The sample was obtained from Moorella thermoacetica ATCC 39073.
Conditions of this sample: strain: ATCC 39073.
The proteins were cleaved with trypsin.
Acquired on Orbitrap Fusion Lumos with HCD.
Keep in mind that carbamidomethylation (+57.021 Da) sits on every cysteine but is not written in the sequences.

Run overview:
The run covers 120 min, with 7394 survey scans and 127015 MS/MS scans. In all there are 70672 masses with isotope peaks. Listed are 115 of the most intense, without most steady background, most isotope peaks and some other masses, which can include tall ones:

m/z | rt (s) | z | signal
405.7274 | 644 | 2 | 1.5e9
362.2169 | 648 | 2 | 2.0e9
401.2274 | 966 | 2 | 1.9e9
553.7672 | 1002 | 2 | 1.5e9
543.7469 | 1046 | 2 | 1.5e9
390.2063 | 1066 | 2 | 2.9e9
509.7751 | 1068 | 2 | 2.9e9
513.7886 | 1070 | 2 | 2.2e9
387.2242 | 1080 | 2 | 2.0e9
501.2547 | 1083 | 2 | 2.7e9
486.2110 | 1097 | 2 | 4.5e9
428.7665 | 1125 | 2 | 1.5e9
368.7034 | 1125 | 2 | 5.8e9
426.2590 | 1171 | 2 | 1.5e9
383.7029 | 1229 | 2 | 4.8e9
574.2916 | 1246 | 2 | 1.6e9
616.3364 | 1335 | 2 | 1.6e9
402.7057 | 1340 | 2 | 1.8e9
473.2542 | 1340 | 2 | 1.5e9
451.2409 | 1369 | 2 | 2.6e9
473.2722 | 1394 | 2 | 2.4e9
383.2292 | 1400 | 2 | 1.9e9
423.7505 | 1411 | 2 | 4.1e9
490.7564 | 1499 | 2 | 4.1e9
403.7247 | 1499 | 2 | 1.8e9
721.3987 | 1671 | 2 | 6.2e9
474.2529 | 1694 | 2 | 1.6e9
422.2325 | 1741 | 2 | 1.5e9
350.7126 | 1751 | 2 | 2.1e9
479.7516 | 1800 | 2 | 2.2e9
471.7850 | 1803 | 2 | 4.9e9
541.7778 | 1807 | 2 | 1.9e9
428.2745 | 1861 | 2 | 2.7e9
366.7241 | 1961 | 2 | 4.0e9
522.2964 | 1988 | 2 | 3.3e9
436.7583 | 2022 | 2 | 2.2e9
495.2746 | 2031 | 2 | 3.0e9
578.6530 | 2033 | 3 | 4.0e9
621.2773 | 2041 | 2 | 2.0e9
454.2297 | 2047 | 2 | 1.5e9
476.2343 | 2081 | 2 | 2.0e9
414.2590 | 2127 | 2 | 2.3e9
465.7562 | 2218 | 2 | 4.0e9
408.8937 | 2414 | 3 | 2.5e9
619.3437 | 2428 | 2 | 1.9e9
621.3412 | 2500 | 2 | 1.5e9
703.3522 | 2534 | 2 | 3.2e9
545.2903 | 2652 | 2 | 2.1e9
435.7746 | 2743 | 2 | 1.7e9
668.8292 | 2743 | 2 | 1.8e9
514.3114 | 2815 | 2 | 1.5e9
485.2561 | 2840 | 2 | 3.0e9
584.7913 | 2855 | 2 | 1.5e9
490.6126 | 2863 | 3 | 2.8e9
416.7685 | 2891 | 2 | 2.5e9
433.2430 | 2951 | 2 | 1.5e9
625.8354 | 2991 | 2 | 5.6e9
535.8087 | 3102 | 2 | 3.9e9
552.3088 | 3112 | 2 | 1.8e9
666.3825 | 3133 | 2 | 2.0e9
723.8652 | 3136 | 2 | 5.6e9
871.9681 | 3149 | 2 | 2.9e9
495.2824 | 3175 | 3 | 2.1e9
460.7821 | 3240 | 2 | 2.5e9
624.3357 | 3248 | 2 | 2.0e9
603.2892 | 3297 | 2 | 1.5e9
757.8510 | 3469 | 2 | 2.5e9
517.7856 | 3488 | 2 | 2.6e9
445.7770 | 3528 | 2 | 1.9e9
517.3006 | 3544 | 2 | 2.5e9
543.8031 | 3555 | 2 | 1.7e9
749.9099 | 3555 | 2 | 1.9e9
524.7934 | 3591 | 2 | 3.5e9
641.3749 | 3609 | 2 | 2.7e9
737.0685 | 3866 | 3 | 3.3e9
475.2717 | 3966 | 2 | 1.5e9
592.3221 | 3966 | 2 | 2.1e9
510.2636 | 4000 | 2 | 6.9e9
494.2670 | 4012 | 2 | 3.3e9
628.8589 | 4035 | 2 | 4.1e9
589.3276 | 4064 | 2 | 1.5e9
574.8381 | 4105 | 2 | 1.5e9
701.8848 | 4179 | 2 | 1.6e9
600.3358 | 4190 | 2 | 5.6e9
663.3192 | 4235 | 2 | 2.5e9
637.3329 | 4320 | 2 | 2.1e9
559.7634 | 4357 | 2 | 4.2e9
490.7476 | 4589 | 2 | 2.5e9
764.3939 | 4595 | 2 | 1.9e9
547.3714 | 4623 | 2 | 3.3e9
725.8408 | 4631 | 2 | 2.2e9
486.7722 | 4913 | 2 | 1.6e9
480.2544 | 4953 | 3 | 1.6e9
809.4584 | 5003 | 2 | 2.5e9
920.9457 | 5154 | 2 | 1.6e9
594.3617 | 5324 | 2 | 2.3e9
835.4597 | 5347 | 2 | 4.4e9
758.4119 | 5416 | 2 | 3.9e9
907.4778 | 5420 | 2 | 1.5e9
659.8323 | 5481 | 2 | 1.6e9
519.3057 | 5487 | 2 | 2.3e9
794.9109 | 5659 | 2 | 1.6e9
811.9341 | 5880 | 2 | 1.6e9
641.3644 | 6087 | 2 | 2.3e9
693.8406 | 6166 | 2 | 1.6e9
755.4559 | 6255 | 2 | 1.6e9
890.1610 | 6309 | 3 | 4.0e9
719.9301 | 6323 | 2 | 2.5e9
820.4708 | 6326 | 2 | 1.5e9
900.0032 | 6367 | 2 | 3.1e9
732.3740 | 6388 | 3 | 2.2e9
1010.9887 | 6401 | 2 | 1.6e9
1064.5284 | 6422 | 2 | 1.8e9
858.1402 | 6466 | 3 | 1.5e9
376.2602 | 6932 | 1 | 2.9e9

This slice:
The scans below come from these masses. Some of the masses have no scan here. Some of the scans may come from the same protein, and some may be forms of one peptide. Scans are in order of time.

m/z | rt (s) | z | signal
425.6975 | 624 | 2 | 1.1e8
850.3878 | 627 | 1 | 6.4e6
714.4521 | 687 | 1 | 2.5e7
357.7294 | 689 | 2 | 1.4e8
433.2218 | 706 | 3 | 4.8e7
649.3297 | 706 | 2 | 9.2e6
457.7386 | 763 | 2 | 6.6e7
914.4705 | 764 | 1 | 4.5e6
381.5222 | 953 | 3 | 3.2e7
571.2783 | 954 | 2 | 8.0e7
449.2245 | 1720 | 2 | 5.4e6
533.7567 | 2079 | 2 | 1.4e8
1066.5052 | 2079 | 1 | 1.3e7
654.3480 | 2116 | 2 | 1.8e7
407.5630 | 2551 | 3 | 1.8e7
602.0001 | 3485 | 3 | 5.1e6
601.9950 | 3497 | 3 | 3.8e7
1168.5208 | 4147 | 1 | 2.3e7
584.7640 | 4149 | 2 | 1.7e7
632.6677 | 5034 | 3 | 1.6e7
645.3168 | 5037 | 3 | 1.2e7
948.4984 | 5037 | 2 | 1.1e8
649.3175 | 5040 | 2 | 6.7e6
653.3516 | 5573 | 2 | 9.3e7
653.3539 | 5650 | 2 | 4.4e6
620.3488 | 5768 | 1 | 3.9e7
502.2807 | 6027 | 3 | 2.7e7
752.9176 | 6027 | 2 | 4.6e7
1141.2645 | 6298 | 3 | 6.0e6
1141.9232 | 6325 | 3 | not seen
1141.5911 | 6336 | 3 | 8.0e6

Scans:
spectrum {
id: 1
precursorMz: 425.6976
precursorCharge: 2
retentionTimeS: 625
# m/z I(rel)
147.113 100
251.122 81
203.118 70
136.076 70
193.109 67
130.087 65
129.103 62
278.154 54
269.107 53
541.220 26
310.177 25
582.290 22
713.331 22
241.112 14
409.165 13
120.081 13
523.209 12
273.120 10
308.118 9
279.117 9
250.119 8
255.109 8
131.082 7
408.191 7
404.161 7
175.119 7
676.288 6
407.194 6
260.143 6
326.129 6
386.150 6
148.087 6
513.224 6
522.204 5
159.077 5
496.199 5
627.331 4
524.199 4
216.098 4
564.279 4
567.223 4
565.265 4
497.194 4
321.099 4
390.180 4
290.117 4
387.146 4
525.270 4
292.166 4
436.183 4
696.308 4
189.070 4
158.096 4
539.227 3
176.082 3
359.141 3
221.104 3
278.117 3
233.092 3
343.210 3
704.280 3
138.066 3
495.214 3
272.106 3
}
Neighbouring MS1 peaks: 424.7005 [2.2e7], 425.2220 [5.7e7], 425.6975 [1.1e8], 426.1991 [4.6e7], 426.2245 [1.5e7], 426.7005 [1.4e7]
Peak annotations: 147.11 is y1, 310.18 is y2, 525.27 is y4, 582.29 is y5, 713.33 is y6, 269.11 is b2, 326.13 is b3, 541.22 is b5, 704.28 is b6, 129.10 is y1-H2O, 130.09 is y1-NH3, 292.17 is y2-H2O, 407.19 is y3-NH3, 564.28 is y5-H2O, 565.27 is y5-NH3, 696.31 is y6-NH3, 308.12 is b3-H2O, 409.17 is b4-H2O, 523.21 is b5-H2O, 524.20 is b5-NH3, 241.11 is a2, 513.22 is a5, 676.29 is a6, 131.08 is int. GT-CO, 159.08 is int. GT, 189.07 is int. MG, 216.10 is int. TN, 255.11 is int. GTN-H2O, 272.11 is int. MGT-H2O, 273.12 is int. GTN, 290.12 is int. MGT, 404.16 is int. MGTN, 436.18 is int. GTNY, 136.08 is immonium Y
Interpretation: HMGTNYK (99%)
Source protein: Chaperone protein DnaK (dnaK, Q2RKX4)

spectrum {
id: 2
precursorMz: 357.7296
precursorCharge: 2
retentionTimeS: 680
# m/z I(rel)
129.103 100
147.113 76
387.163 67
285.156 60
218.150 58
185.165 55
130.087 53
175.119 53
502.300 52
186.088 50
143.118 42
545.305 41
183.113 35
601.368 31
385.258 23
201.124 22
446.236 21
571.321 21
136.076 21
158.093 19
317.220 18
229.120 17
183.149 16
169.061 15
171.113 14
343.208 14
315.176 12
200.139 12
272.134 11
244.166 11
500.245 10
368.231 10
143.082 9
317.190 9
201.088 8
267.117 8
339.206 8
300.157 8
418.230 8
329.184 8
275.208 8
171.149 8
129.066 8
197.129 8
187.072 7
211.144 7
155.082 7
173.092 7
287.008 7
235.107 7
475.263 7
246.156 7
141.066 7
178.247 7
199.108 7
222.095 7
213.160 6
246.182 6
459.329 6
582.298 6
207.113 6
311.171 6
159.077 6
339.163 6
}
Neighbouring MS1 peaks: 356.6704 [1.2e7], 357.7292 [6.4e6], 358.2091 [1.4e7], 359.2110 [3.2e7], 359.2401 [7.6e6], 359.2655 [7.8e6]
Peak annotations: 147.11 is y1, 218.15 is y2, 317.22 is y3, 502.30 is y5, 601.37 is y6, 213.16 is b2, 129.10 is y1-H2O, 130.09 is y1-NH3, 200.14 is y2-H2O, 201.12 is y2-NH3, 185.17 is a2, 285.16 is int. VGQ
Interpretation: IVGQVAK (98%)
Source protein: Chaperone protein DnaK (dnaK, Q2RKX4)

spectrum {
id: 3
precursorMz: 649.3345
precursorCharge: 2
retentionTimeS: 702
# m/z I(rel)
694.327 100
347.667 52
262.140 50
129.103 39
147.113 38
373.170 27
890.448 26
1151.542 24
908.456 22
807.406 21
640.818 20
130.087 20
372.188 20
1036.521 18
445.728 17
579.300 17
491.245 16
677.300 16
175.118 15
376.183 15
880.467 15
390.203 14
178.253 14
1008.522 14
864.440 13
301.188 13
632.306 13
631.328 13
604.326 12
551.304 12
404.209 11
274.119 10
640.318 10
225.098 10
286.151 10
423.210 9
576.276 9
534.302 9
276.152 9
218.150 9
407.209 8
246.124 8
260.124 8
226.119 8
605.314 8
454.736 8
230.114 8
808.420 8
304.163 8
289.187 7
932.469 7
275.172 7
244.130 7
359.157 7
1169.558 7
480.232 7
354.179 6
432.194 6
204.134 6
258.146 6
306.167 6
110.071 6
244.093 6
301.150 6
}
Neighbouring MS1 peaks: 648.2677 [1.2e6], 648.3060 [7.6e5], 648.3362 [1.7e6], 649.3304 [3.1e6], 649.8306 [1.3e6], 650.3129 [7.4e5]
Peak annotations: 147.11 is y1, 262.14 is y2, 390.20 is y3, 491.25 is y4, 604.33 is y5, 286.15 is b2, 423.21 is b3, 480.23 is b4, 579.30 is b5, 694.33 is b6, 347.67 is b6^2, 807.41 is b7, 404.21 is b7^2, 908.46 is b8, 454.74 is b8^2, 1036.52 is b9, 1151.54 is b10, 576.28 is b10^2, 129.10 is y1-H2O, 130.09 is y1-NH3, 244.13 is y2-H2O, 372.19 is y3-H2O, 373.17 is y3-NH3, 677.30 is b6-NH3, 890.45 is b8-H2O, 445.73 is b8-H2O^2, 551.30 is a5, 880.47 is a8, 1008.52 is a9, 640.32 is parent-H2O^2, 640.82 is parent-NH3^2, 230.11 is int. TQ, 244.09 is int. QD, 110.07 is immonium H
Interpretation: REHGVDLTQDK (90%)
Source protein: Chaperone protein DnaK (dnaK, Q2RKX4)

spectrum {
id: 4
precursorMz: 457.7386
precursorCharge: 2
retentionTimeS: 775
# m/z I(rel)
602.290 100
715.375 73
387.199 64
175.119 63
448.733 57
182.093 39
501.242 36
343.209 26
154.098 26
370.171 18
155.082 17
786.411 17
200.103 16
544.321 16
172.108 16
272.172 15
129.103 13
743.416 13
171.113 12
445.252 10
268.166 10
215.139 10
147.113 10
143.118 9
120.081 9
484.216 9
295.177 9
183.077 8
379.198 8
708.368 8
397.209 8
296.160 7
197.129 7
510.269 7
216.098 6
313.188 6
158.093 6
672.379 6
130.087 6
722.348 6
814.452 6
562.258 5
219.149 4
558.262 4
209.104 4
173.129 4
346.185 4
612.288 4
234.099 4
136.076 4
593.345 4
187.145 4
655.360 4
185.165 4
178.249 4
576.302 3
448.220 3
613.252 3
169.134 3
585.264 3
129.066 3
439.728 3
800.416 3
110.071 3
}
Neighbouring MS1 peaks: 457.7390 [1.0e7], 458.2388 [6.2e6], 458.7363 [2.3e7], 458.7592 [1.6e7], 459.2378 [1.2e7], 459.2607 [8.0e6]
Peak annotations: 175.12 is y1, 387.20 is y3, 501.24 is y4, 602.29 is y5, 715.38 is y6, 786.41 is y7, 200.10 is b2, 313.19 is b3, 158.09 is y1-NH3, 370.17 is y3-NH3, 484.22 is y4-NH3, 585.26 is y5-NH3, 182.09 is b2-H2O, 183.08 is b2-NH3, 295.18 is b3-H2O, 296.16 is b3-NH3, 397.21 is b4-NH3, 510.27 is b5-H2O, 722.35 is b7-H2O, 172.11 is a2, 448.73 is parent-H2O^2, 187.15 is int. IT-CO, 197.13 is int. IT-H2O, 215.14 is int. IT, 216.10 is int. TN
Interpretation: QAITNPDR (99%)
Source protein: Chaperone protein DnaK (dnaK, Q2RKX4)

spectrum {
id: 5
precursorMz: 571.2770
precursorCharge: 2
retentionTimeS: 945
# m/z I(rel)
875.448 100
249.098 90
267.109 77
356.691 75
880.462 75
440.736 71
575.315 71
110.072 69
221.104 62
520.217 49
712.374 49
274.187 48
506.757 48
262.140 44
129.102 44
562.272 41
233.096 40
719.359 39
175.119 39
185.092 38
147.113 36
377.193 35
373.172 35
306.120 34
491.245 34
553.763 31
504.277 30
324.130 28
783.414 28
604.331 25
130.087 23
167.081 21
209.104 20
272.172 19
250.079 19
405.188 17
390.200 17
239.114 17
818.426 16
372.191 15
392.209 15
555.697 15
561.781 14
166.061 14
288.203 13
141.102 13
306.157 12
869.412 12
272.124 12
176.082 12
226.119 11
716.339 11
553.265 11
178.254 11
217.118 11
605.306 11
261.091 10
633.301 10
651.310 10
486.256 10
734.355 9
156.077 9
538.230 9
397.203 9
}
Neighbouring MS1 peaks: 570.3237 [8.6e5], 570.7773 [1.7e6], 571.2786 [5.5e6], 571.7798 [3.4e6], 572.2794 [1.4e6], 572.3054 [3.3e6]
Relative to scan 3, this peptide measures about 156.12 Da lighter. Recurring here: that scan's y1, y2, y3, y4 and y5.
Peak annotations: 147.11 is y1, 262.14 is y2, 390.20 is y3, 491.25 is y4, 604.33 is y5, 719.36 is y6, 818.43 is y7, 875.45 is y8, 506.76 is y9^2, 267.11 is b2, 324.13 is b3, 538.23 is b5, 651.31 is b6, 129.10 is y1-H2O, 130.09 is y1-NH3, 372.19 is y3-H2O, 373.17 is y3-NH3, 249.10 is b2-H2O, 306.12 is b3-H2O, 405.19 is b4-H2O, 520.22 is b5-H2O, 633.30 is b6-H2O, 239.11 is a2, 562.27 is parent-H2O^2, 272.12 is int. GVD, 110.07 is immonium H
Interpretation: EHGVDLTQDK (99%)
Source protein: Chaperone protein DnaK (dnaK, Q2RKX4)

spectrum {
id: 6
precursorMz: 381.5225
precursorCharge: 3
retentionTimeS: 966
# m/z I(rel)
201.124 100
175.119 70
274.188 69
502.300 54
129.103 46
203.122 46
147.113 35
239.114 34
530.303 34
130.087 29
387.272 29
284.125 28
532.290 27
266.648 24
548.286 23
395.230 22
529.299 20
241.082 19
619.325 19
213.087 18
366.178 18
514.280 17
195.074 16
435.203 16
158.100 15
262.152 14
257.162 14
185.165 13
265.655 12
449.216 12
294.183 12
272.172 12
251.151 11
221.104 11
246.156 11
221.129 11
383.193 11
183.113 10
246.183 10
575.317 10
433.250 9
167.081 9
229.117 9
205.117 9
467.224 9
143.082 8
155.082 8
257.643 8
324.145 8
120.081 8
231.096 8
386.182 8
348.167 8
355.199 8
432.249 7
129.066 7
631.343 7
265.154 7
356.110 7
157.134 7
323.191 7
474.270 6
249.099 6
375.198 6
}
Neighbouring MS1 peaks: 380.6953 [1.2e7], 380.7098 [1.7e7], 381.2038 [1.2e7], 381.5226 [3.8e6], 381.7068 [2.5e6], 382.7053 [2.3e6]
Peak annotations: no ion series assigned
Interpretation: unidentified

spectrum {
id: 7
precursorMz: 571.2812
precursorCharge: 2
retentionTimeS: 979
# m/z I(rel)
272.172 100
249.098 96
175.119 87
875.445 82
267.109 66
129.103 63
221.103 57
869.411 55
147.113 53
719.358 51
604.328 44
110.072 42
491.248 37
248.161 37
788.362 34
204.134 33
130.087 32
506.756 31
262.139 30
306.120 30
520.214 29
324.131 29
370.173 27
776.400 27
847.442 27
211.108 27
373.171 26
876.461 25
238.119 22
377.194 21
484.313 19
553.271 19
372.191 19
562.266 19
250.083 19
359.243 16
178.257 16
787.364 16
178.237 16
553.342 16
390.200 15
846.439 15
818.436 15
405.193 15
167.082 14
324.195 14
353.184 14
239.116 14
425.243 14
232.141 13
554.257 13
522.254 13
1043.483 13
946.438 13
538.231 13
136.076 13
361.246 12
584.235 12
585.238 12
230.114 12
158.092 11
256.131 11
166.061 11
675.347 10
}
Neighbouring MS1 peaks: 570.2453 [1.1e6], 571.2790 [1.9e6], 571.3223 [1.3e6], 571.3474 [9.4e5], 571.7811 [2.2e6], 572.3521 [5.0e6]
The same precursor as scan 5. Shared peaks include that scan's y2, y3, y4, y5, y6, y7, y8 and y9^2.
Peak annotations: 147.11 is y1, 262.14 is y2, 390.20 is y3, 491.25 is y4, 604.33 is y5, 719.36 is y6, 818.44 is y7, 875.45 is y8, 506.76 is y9^2, 267.11 is b2, 324.13 is b3, 538.23 is b5, 129.10 is y1-H2O, 130.09 is y1-NH3, 372.19 is y3-H2O, 373.17 is y3-NH3, 249.10 is b2-H2O, 306.12 is b3-H2O, 405.19 is b4-H2O, 520.21 is b5-H2O, 239.12 is a2, 562.27 is parent-H2O^2, 230.11 is int. TQ, 110.07 is immonium H
Interpretation: EHGVDLTQDK (99%)
Source protein: Chaperone protein DnaK (dnaK, Q2RKX4)

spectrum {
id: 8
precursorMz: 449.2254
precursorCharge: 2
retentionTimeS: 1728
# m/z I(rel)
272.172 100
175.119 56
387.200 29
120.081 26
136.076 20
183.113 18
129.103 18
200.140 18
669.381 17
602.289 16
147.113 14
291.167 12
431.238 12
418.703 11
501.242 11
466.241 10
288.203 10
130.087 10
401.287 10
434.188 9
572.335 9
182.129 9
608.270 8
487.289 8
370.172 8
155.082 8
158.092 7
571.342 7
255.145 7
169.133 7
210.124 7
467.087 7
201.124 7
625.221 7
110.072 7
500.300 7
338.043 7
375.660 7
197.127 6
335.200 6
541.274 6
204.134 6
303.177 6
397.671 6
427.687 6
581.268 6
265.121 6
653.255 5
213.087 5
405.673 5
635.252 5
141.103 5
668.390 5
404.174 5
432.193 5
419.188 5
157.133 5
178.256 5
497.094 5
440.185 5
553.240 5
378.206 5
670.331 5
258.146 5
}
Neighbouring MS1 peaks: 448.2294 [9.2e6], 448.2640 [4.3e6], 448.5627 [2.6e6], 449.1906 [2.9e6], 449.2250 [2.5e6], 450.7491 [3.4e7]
Relative to scan 4, the neutral mass is about 17.03 Da lighter. The peaks in common include that scan's y1, y3, y4 and y5.
Peak annotations: 175.12 is y1, 387.20 is y3, 501.24 is y4, 602.29 is y5, 158.09 is y1-NH3, 370.17 is y3-NH3, 155.08 is a2
Interpretation: [-17.0265]-QAITNPDR (98%)
Source protein: Chaperone protein DnaK (dnaK, Q2RKX4)

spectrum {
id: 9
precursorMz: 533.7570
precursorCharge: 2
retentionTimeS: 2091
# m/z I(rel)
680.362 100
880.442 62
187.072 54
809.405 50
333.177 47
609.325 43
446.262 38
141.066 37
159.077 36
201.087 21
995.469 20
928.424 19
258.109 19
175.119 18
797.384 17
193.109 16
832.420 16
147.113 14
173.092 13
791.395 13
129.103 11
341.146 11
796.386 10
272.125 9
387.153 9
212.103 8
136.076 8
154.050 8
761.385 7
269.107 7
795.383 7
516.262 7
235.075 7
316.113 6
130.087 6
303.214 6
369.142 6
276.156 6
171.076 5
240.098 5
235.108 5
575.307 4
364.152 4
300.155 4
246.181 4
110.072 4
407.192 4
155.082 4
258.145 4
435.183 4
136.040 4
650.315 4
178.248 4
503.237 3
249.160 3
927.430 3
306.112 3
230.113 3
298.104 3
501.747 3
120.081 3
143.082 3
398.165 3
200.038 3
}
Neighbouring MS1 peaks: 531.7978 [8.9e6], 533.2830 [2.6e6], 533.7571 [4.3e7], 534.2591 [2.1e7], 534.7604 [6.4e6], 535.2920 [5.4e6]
Peak annotations: 147.11 is y1, 276.16 is y2, 333.18 is y3, 446.26 is y4, 609.33 is y5, 680.36 is y6, 809.41 is y7, 880.44 is y8, 995.47 is y9, 187.07 is b2, 258.11 is b3, 387.15 is b4, 129.10 is y1-H2O, 130.09 is y1-NH3, 258.15 is y2-H2O, 791.40 is y7-H2O, 240.10 is b3-H2O, 369.14 is b4-H2O, 159.08 is a2, 230.11 is a3, 173.09 is int. AE-CO, 201.09 is int. AE, 235.11 is int. AY, 272.13 is int. AEA, 298.10 is int. DAE-H2O, 300.16 is int. LGE, 316.11 is int. DAE, 364.15 is int. EAY, 136.08 is immonium Y
Interpretation: ADAEAYLGEK (99%)
Source protein: Chaperone protein DnaK (dnaK, Q2RKX4)

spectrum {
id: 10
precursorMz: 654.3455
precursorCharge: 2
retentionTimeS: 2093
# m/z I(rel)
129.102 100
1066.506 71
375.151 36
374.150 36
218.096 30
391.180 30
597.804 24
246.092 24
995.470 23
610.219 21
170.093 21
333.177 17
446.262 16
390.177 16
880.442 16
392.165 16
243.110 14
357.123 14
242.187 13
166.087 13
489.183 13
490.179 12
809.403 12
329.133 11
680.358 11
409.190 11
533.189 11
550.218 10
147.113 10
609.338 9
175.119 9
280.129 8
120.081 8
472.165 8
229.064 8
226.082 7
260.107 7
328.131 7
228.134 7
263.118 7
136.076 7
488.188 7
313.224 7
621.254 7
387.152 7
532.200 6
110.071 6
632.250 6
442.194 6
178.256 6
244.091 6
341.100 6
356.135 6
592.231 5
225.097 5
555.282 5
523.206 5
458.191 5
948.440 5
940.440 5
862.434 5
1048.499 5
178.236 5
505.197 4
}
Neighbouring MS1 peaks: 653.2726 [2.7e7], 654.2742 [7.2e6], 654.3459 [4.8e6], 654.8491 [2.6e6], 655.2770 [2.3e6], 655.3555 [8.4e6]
Relative to scan 9, the neutral mass is about 241.18 Da heavier. The peaks in common include scan 9's y1, y3, y4, y6, y7, y8 and y9.
Peak annotations: 147.11 is y1, 333.18 is y3, 446.26 is y4, 680.36 is y6, 809.40 is y7, 880.44 is y8, 995.47 is y9, 1066.51 is y10, 597.80 is y11^2, 242.19 is b2, 313.22 is b3, 862.43 is b8, 129.10 is y1-H2O, 1048.50 is y10-H2O, 387.15 is int. ADAE, 136.08 is immonium Y
Interpretation: LKADAEAYLGEK (99%)
Source protein: Chaperone protein DnaK (dnaK, Q2RKX4)

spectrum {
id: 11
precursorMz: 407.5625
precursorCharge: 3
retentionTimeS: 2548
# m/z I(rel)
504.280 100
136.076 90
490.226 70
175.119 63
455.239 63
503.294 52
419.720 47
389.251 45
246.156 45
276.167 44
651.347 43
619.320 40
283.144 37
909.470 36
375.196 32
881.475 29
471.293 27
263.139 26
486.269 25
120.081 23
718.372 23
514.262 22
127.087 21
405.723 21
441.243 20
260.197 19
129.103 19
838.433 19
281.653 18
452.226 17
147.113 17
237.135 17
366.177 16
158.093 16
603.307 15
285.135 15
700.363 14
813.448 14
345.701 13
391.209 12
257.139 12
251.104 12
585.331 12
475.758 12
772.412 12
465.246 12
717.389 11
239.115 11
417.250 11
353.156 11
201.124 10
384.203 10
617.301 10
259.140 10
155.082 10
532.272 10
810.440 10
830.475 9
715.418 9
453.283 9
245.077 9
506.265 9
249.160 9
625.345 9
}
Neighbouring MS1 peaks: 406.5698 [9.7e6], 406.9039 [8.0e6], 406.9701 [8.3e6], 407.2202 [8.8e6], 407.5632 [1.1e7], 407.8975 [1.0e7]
Peak annotations: 175.12 is y1, 276.17 is y2, 389.25 is y3, 503.29 is y4, 717.39 is y6, 830.48 is y7, 155.08 is b2, 391.21 is b4, 619.32 is b6, 158.09 is y1-NH3, 259.14 is y2-NH3, 486.27 is y4-NH3, 585.33 is y5-NH3, 700.36 is y6-NH3, 813.45 is y7-NH3, 475.76 is y8-NH3^2, 127.09 is a2, 366.18 is int. HLD, 465.25 is int. VHLD
Interpretation: GPVHLDVNLTR (99%)
Source protein: Chaperone protein DnaK (dnaK, Q2RKX4)

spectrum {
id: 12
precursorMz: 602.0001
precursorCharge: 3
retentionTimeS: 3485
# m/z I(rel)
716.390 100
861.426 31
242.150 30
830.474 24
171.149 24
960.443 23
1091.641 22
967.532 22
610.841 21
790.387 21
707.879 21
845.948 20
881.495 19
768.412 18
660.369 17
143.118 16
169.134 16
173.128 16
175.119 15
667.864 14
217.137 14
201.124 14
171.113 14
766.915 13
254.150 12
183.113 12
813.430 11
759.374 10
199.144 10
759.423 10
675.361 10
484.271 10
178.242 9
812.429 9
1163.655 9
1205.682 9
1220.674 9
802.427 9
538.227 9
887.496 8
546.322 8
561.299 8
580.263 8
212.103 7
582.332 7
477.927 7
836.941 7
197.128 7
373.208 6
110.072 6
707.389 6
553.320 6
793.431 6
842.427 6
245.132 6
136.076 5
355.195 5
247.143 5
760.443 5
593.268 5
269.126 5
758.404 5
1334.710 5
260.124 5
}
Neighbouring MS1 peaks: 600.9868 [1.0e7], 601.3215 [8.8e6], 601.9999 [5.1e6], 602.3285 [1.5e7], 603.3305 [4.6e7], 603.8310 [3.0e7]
Peak annotations: 175.12 is y1, 830.47 is y7, 967.53 is y8, 484.27 is y8^2, 1163.66 is y10, 582.33 is y10^2, 1220.67 is y11, 610.84 is y11^2, 1334.71 is y12, 667.86 is y12^2, 716.39 is y13^2, 766.92 is y14^2, 802.43 is y15^2, 845.95 is y16^2, 201.12 is b2, 373.21 is b4, 707.39 is y13-H2O^2, 707.88 is y13-NH3^2, 758.40 is y14-NH3^2, 793.43 is y15-H2O^2, 836.94 is y16-H2O^2, 183.11 is b2-H2O, 254.15 is b3-H2O, 355.20 is b4-H2O, 173.13 is a2, 169.13 is int. PV-CO, 197.13 is int. PV, 212.10 is int. PN, 260.12 is int. SAT, 269.13 is int. PNG, 110.07 is immonium H
Interpretation: ISATPNGPVHLDVNLTR (90%)
Source protein: Chaperone protein DnaK (dnaK, Q2RKX4)

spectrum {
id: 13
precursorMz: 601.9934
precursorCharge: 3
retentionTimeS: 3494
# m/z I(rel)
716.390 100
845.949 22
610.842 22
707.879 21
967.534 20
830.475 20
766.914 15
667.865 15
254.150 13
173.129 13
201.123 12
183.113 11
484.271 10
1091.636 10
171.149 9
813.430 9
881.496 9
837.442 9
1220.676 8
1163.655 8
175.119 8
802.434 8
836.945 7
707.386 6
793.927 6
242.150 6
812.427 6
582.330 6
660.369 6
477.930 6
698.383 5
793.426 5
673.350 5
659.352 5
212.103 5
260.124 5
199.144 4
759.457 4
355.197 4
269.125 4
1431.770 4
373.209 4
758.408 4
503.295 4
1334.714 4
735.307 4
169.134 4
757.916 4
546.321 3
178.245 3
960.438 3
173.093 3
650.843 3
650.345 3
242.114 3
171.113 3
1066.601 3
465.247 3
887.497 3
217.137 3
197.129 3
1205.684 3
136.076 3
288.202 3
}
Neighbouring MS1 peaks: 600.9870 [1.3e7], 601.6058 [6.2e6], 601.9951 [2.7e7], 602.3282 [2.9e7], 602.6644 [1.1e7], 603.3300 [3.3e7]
The same precursor as scan 12 and at about the same time. The peaks in common include scan 12's y11, y11^2, y12, y12^2, y13^2, y14^2, y15^2 and y16^2.
Peak annotations: 175.12 is y1, 503.30 is y4, 830.48 is y7, 967.53 is y8, 484.27 is y8^2, 1066.60 is y9, 1163.66 is y10, 582.33 is y10^2, 1220.68 is y11, 610.84 is y11^2, 1334.71 is y12, 667.87 is y12^2, 1431.77 is y13, 716.39 is y13^2, 766.91 is y14^2, 802.43 is y15^2, 845.95 is y16^2, 201.12 is b2, 373.21 is b4, 837.44 is b9, 659.35 is y12-NH3^2, 707.39 is y13-H2O^2, 707.88 is y13-NH3^2, 757.92 is y14-H2O^2, 758.41 is y14-NH3^2, 793.43 is y15-H2O^2, 793.93 is y15-NH3^2, 836.95 is y16-H2O^2, 183.11 is b2-H2O, 254.15 is b3-H2O, 355.20 is b4-H2O, 173.13 is a2, 169.13 is int. PV-CO, 173.09 is int. AT, 197.13 is int. PV, 212.10 is int. PN, 242.11 is int. SAT-H2O, 260.12 is int. SAT, 269.13 is int. PNG, 465.25 is int. VHLD
Interpretation: ISATPNGPVHLDVNLTR (99%)
Source protein: Chaperone protein DnaK (dnaK, Q2RKX4)

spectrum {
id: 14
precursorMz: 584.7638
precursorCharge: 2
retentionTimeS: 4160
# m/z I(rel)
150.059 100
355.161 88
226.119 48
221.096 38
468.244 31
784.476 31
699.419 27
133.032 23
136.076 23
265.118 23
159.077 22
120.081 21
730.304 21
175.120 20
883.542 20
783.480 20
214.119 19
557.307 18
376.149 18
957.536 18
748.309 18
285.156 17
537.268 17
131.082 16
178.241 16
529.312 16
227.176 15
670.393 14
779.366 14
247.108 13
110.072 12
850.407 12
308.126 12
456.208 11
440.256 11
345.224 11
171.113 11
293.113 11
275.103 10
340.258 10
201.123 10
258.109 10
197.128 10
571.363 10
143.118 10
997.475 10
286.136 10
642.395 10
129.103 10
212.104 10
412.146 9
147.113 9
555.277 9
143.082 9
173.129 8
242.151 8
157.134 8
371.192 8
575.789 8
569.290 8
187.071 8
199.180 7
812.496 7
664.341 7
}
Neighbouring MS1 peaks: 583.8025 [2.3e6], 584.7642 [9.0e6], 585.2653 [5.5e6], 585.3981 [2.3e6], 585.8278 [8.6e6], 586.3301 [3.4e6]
Peak annotations: 150.06 is y1, 221.10 is y2, 308.13 is y3, 293.11 is b2, 748.31 is b6, 275.10 is b2-H2O, 376.15 is b3-H2O, 730.30 is b6-H2O, 265.12 is a2, 355.16 is int. PQE, 371.19 is int. QEI, 456.21 is int. TPQE, 468.24 is int. PQEI, 555.28 is int. PQEIS, 136.08 is immonium Y
Interpretation: EYTPQEISAM (99%)
Source protein: Chaperone protein DnaK (dnaK, Q2RKX4)

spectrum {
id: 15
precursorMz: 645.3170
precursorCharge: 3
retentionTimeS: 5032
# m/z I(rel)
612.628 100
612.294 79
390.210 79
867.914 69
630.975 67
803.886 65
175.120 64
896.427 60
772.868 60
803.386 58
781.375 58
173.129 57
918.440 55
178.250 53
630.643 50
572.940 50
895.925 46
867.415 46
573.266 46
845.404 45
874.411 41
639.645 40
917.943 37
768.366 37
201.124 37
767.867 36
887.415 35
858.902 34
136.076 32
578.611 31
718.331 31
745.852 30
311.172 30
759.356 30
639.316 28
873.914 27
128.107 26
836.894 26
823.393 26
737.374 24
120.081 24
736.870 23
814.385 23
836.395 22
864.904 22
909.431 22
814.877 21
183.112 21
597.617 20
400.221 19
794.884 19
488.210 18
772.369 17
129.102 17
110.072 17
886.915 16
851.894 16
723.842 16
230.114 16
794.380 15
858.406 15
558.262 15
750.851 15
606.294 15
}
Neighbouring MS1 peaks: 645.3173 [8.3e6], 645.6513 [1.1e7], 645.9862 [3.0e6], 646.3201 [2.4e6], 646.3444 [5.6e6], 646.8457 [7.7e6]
Peak annotations: 175.12 is y1, 390.21 is y3, 718.33 is y12^2, 767.87 is y13^2, 803.39 is y14^2, 867.42 is y15^2, 578.61 is y15^3, 917.94 is y16^2, 612.29 is y16^3, 201.12 is b2, 400.22 is b4, 759.36 is y13-NH3^2, 794.38 is y14-H2O^2, 858.41 is y15-H2O^2, 858.90 is y15-NH3^2, 909.43 is y16-NH3^2, 183.11 is b2-H2O, 311.17 is b3-H2O, 173.13 is a2, 639.32 is parent-H2O^3, 639.65 is parent-NH3^3, 120.08 is immonium F, 136.08 is immonium Y, 612.63 is y16^3+i, 768.37 is y13^2+i, 794.88 is y14-H2O^2+i, 803.89 is y14^2+i, 867.91 is y15^2+i, 918.44 is y16^2+i
Interpretation: VTQAVITVPAYFTDSQR, carrying a calcium ion in place of two protons (+37.947 Da) at an undetermined site (40%)
Source protein: Chaperone protein DnaK (dnaK, Q2RKX4), if the peptide is right

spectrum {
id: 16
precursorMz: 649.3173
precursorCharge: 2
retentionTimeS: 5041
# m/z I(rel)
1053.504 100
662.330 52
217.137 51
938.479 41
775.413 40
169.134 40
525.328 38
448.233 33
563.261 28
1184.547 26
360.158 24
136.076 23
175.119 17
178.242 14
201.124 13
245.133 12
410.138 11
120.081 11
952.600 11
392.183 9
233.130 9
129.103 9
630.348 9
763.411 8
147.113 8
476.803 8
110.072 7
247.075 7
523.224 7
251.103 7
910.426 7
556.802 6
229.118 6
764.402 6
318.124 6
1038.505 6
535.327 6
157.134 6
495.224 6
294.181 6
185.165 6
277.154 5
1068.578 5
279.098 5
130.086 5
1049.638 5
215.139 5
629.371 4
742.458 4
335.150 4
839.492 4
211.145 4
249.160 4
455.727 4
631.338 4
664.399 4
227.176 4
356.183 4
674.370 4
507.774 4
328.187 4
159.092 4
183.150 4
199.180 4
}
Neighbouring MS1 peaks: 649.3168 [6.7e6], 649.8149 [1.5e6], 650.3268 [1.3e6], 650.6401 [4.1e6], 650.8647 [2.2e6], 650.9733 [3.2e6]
Peak annotations: 175.12 is y1, 335.15 is y2, 448.23 is y3, 563.26 is y4, 662.33 is y5, 775.41 is y6, 938.48 is y7, 1053.50 is y8, 1184.55 is y9, 245.13 is b2, 360.16 is b3, 523.22 is b4, 318.12 is y2-NH3, 217.14 is a2, 495.22 is a4, 201.12 is int. DI-CO, 229.12 is int. DI, 247.08 is int. MD, 249.16 is int. YL-CO, 251.10 is int. DY-CO, 277.15 is int. YL, 279.10 is int. DY, 328.19 is int. LVD, 392.18 is int. DYL, 410.14 is int. MDY, 136.08 is immonium Y
Interpretation: IMDYLVDICR (99%)
Source protein: Chaperone protein DnaK (dnaK, Q2RKX4)

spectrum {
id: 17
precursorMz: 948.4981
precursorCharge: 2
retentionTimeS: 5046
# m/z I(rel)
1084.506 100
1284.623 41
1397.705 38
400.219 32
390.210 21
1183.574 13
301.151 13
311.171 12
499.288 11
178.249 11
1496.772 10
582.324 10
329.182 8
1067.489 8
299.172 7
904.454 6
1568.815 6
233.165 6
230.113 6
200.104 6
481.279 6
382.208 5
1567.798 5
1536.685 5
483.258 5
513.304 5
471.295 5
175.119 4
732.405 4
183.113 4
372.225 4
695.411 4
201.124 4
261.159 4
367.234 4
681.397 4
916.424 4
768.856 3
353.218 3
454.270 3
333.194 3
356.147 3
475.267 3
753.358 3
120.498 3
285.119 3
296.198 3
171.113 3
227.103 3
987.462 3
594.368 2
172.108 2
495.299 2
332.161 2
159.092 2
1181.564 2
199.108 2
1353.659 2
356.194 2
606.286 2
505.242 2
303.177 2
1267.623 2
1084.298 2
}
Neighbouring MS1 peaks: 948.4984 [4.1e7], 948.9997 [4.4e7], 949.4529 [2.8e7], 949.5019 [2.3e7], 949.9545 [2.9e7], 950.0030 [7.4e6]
Peak annotations: 175.12 is y1, 303.18 is y2, 390.21 is y3, 505.24 is y4, 606.29 is y5, 753.36 is y6, 916.42 is y7, 987.46 is y8, 1084.51 is y9, 1183.57 is y10, 1284.62 is y11, 1397.71 is y12, 1496.77 is y13, 1567.80 is y14, 201.12 is b2, 329.18 is b3, 400.22 is b4, 499.29 is b5, 1067.49 is y9-NH3, 183.11 is b2-H2O, 311.17 is b3-H2O, 382.21 is b4-H2O, 481.28 is b5-H2O, 594.37 is b6-H2O, 695.41 is b7-H2O, 372.23 is a4, 471.30 is a5, 171.11 is int. AV, 172.11 is int. QA-CO, 200.10 is int. QA, 230.11 is int. TQ, 299.17 is int. QAV, 301.15 is int. TQA, 332.16 is int. PAY
Interpretation: VTQAVITVPAYFTDSQR (99%)
Source protein: Chaperone protein DnaK (dnaK, Q2RKX4)
Further peaks fit a co-eluting peptide: LFTPEENYGDGSIAAWK/2 at m/z 949.45, with 261.16 is b2, 333.19 is y2, 475.27 is y4, 732.41 is y7, 904.45 is y9, 1181.56 is y11

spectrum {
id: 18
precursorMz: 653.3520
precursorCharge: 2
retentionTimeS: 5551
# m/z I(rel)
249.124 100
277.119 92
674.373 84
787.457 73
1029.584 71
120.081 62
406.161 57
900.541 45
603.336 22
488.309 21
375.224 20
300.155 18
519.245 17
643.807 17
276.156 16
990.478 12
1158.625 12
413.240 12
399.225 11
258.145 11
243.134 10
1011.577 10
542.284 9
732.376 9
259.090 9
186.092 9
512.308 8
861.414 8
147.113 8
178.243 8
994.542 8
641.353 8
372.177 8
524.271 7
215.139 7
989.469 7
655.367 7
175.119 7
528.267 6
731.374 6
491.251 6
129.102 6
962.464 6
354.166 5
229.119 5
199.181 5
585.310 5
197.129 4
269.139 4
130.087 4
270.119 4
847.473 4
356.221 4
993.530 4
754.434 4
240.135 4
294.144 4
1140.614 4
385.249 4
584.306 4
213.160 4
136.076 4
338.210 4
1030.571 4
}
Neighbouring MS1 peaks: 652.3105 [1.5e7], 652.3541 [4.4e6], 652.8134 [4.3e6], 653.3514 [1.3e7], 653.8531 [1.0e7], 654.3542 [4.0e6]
Peak annotations: 147.11 is y1, 276.16 is y2, 375.22 is y3, 488.31 is y4, 603.34 is y5, 674.37 is y6, 787.46 is y7, 900.54 is y8, 1029.58 is y9, 1158.63 is y10, 277.12 is b2, 406.16 is b3, 519.25 is b4, 129.10 is y1-H2O, 130.09 is y1-NH3, 258.15 is y2-H2O, 1011.58 is y9-H2O, 1140.61 is y10-H2O, 249.12 is a2, 491.25 is a4, 213.16 is int. LV, 215.14 is int. EL-CO, 229.12 is int. DL, 243.13 is int. EL, 300.16 is int. IAD, 338.21 is int. ELI-H2O, 354.17 is int. EEL-H2O, 356.22 is int. ELI, 372.18 is int. EEL, 399.23 is int. ADLV, 413.24 is int. LIAD, 120.08 is immonium F
Interpretation: FEELIADLVEK (99%)
Source protein: Chaperone protein DnaK (dnaK, Q2RKX4)

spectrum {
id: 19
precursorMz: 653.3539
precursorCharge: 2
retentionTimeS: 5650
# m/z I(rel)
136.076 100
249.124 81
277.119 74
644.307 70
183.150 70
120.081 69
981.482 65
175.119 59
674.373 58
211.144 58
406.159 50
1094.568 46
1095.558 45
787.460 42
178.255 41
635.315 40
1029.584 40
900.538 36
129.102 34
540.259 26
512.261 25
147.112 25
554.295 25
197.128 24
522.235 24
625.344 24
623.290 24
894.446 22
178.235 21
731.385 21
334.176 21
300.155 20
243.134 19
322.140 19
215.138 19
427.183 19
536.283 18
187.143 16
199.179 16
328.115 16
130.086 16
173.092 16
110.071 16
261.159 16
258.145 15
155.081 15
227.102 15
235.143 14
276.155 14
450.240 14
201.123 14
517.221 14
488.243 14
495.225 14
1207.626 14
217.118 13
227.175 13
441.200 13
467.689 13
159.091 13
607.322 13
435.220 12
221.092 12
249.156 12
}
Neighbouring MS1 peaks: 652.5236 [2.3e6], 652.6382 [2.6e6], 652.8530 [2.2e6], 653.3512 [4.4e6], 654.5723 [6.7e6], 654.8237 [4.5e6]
Same precursor as scan 18, but 2 min later. Shared peaks include scan 18's b2, b3, y1, y2, y6, y7, y8 and y9.
Peak annotations: 147.11 is y1, 276.16 is y2, 674.37 is y6, 787.46 is y7, 900.54 is y8, 1029.58 is y9, 277.12 is b2, 406.16 is b3, 129.10 is y1-H2O, 130.09 is y1-NH3, 258.15 is y2-H2O, 249.12 is a2, 300.16 is int. IAD, 120.08 is immonium F
Interpretation: FEELIADLVEK (99%)
Source protein: Chaperone protein DnaK (dnaK, Q2RKX4)

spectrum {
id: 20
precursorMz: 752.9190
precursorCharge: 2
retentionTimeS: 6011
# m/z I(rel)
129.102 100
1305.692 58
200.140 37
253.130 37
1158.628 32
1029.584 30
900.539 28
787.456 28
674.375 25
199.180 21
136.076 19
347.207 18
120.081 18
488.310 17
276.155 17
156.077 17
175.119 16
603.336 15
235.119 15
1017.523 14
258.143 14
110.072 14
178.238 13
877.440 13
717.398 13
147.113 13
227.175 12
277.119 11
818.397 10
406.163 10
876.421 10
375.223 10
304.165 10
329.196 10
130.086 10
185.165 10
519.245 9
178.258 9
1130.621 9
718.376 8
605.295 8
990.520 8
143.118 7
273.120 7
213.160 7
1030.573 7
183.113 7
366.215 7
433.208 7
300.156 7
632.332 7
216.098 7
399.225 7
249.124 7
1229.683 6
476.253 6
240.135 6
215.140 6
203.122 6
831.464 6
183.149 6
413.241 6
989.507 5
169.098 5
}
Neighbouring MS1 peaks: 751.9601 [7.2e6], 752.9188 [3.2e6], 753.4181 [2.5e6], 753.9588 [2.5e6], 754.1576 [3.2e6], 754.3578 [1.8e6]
Compared with scan 19, this peptide measures about 199.13 Da heavier. Recurring here: that scan's y1, y2, y6, y7, y8 and y9. Shifted by that mass: scan 19's b2 to 476.25 (b4 here), b3 to 605.30 (b5 here).
Peak annotations: 147.11 is y1, 276.16 is y2, 375.22 is y3, 488.31 is y4, 603.34 is y5, 674.38 is y6, 787.46 is y7, 900.54 is y8, 1029.58 is y9, 1158.63 is y10, 1305.69 is y11, 717.40 is y12^2, 200.14 is b2, 347.21 is b3, 476.25 is b4, 605.30 is b5, 718.38 is b6, 831.46 is b7, 1017.52 is b9, 1130.62 is b10, 1229.68 is b11, 129.10 is y1-H2O, 130.09 is y1-NH3, 258.14 is y2-H2O, 183.11 is b2-NH3, 329.20 is b3-H2O, 185.17 is int. LV-CO, 199.18 is int. LI-CO, 213.16 is int. LV, 227.18 is int. LI, 249.12 is int. FE-CO, 277.12 is int. FE, 300.16 is int. IAD, 399.23 is int. ADLV, 406.16 is int. FEE, 413.24 is int. LIAD, 519.25 is int. FEEL, 120.08 is immonium F
Interpretation: AKFEELIADLVEK (99%)
Source protein: Chaperone protein DnaK (dnaK, Q2RKX4)

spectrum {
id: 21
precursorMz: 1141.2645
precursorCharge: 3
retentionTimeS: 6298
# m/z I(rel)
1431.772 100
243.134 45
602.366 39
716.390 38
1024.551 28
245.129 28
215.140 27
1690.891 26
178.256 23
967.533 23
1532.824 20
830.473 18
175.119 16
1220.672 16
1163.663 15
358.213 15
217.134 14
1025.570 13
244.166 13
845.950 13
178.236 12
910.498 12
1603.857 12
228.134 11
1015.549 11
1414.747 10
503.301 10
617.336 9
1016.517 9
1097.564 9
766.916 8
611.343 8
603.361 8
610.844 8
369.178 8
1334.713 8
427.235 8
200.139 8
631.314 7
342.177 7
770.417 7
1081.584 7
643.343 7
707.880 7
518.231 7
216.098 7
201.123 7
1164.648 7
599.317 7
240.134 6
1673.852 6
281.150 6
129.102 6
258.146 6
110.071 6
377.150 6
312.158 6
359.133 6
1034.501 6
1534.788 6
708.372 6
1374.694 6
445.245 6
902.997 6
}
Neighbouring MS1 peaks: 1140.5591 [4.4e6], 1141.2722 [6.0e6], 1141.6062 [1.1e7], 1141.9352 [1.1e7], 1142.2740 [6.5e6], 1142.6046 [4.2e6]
Compared with scan 12, the neutral mass is about 1617.79 Da heavier. Shared peaks include that scan's y8, y10, y11, y11^2, y12, y13^2, y14^2 and y16^2.
Peak annotations: 175.12 is y1, 503.30 is y4, 602.37 is y5, 830.47 is y7, 967.53 is y8, 1163.66 is y10, 1220.67 is y11, 610.84 is y11^2, 1334.71 is y12, 1431.77 is y13, 716.39 is y13^2, 1532.82 is y14, 766.92 is y14^2, 1603.86 is y15, 1690.89 is y16, 845.95 is y16^2, 1024.55 is y19^2, 243.13 is b2, 631.31 is b6, 1374.69 is b13, 1414.75 is y13-NH3, 707.88 is y13-NH3^2, 1673.85 is y16-NH3, 1015.55 is y19-H2O^2, 215.14 is a2, 200.14 is int. NI-CO, 201.12 is int. LS, 216.10 is int. TN, 217.13 is int. PF-CO, 228.13 is int. NI, 240.13 is int. LSG-H2O, 245.13 is int. PF, 258.15 is int. LSG, 342.18 is int. NIN, 358.21 is int. LPF, 377.15 is int. SGMT, 445.25 is int. PFIS, 110.07 is immonium H, 611.34 is y11^2+i
Interpretation: IELSGMTSTNINLPFISATPNGPVHLDVNLTR (99%)
Source protein: Chaperone protein DnaK (dnaK, Q2RKX4)

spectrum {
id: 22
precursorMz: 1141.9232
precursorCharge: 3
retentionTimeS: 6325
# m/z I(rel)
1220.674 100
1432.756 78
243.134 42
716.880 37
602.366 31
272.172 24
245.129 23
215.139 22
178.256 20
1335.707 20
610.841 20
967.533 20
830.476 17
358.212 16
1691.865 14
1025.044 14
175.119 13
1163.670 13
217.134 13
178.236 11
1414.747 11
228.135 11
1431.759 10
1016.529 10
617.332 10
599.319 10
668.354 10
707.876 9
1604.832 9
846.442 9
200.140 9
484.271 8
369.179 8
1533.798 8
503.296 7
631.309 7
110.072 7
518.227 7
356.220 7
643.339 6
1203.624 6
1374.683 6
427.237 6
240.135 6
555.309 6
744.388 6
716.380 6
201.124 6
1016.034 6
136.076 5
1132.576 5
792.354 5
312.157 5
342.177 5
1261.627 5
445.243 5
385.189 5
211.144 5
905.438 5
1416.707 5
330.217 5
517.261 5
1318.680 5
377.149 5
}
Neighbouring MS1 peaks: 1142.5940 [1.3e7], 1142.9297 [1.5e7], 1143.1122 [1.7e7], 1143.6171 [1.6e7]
Peak annotations: 175.12 is y1, 503.30 is y4, 602.37 is y5, 830.48 is y7, 967.53 is y8, 484.27 is y8^2, 1163.67 is y10, 1220.67 is y11, 610.84 is y11^2, 1335.71 is y12, 668.35 is y12^2, 1432.76 is y13, 716.88 is y13^2, 1533.80 is y14, 1604.83 is y15, 1691.87 is y16, 846.44 is y16^2, 1025.04 is y19^2, 243.13 is b2, 356.22 is b3, 631.31 is b6, 1261.63 is b12, 1374.68 is b13, 1318.68 is y12-NH3, 1414.75 is y13-H2O, 707.88 is y13-H2O^2, 1016.03 is y19-H2O^2, 1016.53 is y19-NH3^2, 215.14 is a2, 200.14 is int. NI-CO, 201.12 is int. LS, 211.14 is int. LP, 217.13 is int. PF-CO, 228.14 is int. NI, 245.13 is int. PF, 342.18 is int. NIN, 358.21 is int. LPF, 369.18 is int. N[+0.9840]GPV, 377.15 is int. SGMT, 445.24 is int. PFIS, 617.33 is int. PFISAT, 110.07 is immonium H
Interpretation: IELSGMTSTNINLPFISATPN[+0.9840]GPVHLDVNLTR isolated at M+1 (90%)
Source protein: Chaperone protein DnaK (dnaK, Q2RKX4)

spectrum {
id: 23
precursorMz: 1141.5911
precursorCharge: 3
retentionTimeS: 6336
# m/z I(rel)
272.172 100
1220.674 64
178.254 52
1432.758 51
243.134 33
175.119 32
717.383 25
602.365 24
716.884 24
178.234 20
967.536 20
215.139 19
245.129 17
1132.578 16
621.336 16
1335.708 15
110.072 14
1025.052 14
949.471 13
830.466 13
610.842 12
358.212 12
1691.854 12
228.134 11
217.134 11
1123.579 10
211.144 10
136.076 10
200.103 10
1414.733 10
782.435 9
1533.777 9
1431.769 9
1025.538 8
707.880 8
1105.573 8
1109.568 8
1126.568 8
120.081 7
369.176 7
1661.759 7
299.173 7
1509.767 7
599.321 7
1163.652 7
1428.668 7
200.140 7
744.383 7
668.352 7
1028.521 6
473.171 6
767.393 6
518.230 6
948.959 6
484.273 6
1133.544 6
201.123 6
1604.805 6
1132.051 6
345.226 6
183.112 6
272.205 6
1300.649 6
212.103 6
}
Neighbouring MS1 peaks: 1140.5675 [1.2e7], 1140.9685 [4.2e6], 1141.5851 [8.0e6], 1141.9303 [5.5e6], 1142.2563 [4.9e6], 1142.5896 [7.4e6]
Relative to scan 21, the neutral mass is about 0.98 Da heavier. The peaks in common include scan 21's b2, y1, y5, y7, y8, y10, y11 and y11^2. Shifted by that mass, divided by the ion's charge: scan 21's y12 to 1335.71, y13 to 1432.76, y13^2 to 716.88, y14 to 1533.78, y14^2 to 767.39.
Peak annotations: 175.12 is y1, 602.37 is y5, 717.38 is y6, 830.47 is y7, 967.54 is y8, 484.27 is y8^2, 1163.65 is y10, 1220.67 is y11, 610.84 is y11^2, 1335.71 is y12, 668.35 is y12^2, 1432.76 is y13, 716.88 is y13^2, 1533.78 is y14, 767.39 is y14^2, 1691.85 is y16, 1025.05 is y19^2, 243.13 is b2, 1414.73 is y13-H2O, 707.88 is y13-H2O^2, 215.14 is a2, 183.11 is int. LS-H2O, 200.14 is int. NI-CO, 201.12 is int. LS, 211.14 is int. LP, 217.13 is int. PF-CO, 228.13 is int. NI, 245.13 is int. PF, 358.21 is int. LPF, 369.18 is int. N[+0.9840]GPV, 110.07 is immonium H, 120.08 is immonium F
Interpretation: IELSGMTSTNINLPFISATPN[+0.9840]GPVHLDVNLTR (90%)
Source protein: Chaperone protein DnaK (dnaK, Q2RKX4)

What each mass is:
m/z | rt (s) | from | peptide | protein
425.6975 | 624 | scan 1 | HMGTNYK | dnaK
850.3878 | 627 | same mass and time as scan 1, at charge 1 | HMGTNYK | dnaK
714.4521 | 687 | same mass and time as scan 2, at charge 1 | IVGQVAK | dnaK
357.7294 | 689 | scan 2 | IVGQVAK | dnaK
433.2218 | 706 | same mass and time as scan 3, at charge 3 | REHGVDLTQDK | dnaK
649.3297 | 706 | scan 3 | REHGVDLTQDK | dnaK
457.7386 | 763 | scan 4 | QAITNPDR | dnaK
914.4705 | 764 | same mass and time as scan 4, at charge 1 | QAITNPDR | dnaK
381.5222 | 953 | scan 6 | unassigned | -
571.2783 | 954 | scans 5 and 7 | EHGVDLTQDK | dnaK
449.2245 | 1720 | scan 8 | [-17.0265]-QAITNPDR | dnaK
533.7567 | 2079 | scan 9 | ADAEAYLGEK | dnaK
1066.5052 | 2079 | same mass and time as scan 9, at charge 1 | ADAEAYLGEK | dnaK
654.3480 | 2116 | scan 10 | LKADAEAYLGEK | dnaK
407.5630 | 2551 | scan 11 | GPVHLDVNLTR | dnaK
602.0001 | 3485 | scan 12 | ISATPNGPVHLDVNLTR | dnaK
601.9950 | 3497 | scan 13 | ISATPNGPVHLDVNLTR | dnaK
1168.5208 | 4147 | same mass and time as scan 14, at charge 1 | EYTPQEISAM | dnaK
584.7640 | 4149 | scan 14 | EYTPQEISAM | dnaK
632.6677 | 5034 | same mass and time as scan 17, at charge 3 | VTQAVITVPAYFTDSQR | dnaK
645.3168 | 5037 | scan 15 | VTQAVITVPAYFTDSQR, carrying a calcium ion in place of two protons (+37.947 Da) at an undetermined site (only a guess) | dnaK, if the peptide is right
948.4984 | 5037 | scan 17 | VTQAVITVPAYFTDSQR | dnaK
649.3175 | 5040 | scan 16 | IMDYLVDICR | dnaK
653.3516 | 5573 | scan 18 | FEELIADLVEK | dnaK
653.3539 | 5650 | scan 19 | FEELIADLVEK | dnaK
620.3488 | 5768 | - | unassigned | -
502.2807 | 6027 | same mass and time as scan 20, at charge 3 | AKFEELIADLVEK | dnaK
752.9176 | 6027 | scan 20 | AKFEELIADLVEK | dnaK
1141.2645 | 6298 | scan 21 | IELSGMTSTNINLPFISATPNGPVHLDVNLTR | dnaK
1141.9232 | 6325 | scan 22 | IELSGMTSTNINLPFISATPN[+0.9840]GPVHLDVNLTR isolated at M+1 | dnaK
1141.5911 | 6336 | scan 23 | IELSGMTSTNINLPFISATPN[+0.9840]GPVHLDVNLTR | dnaK

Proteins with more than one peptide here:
- Scans 1, 2, 3, 4, 5, 7, 8, 9, 10, 11, 12, 13, 14, 16, 17, 18, 19, 20, 21, 22 and 23: 15 peptides of Chaperone protein DnaK (dnaK, Q2RKX4). These scans cover residues 49-55, 57-64, 72-78, 85-94, 99-127, 207-227 and 242-286 of its 612 residues. Scan 15 may belong here too.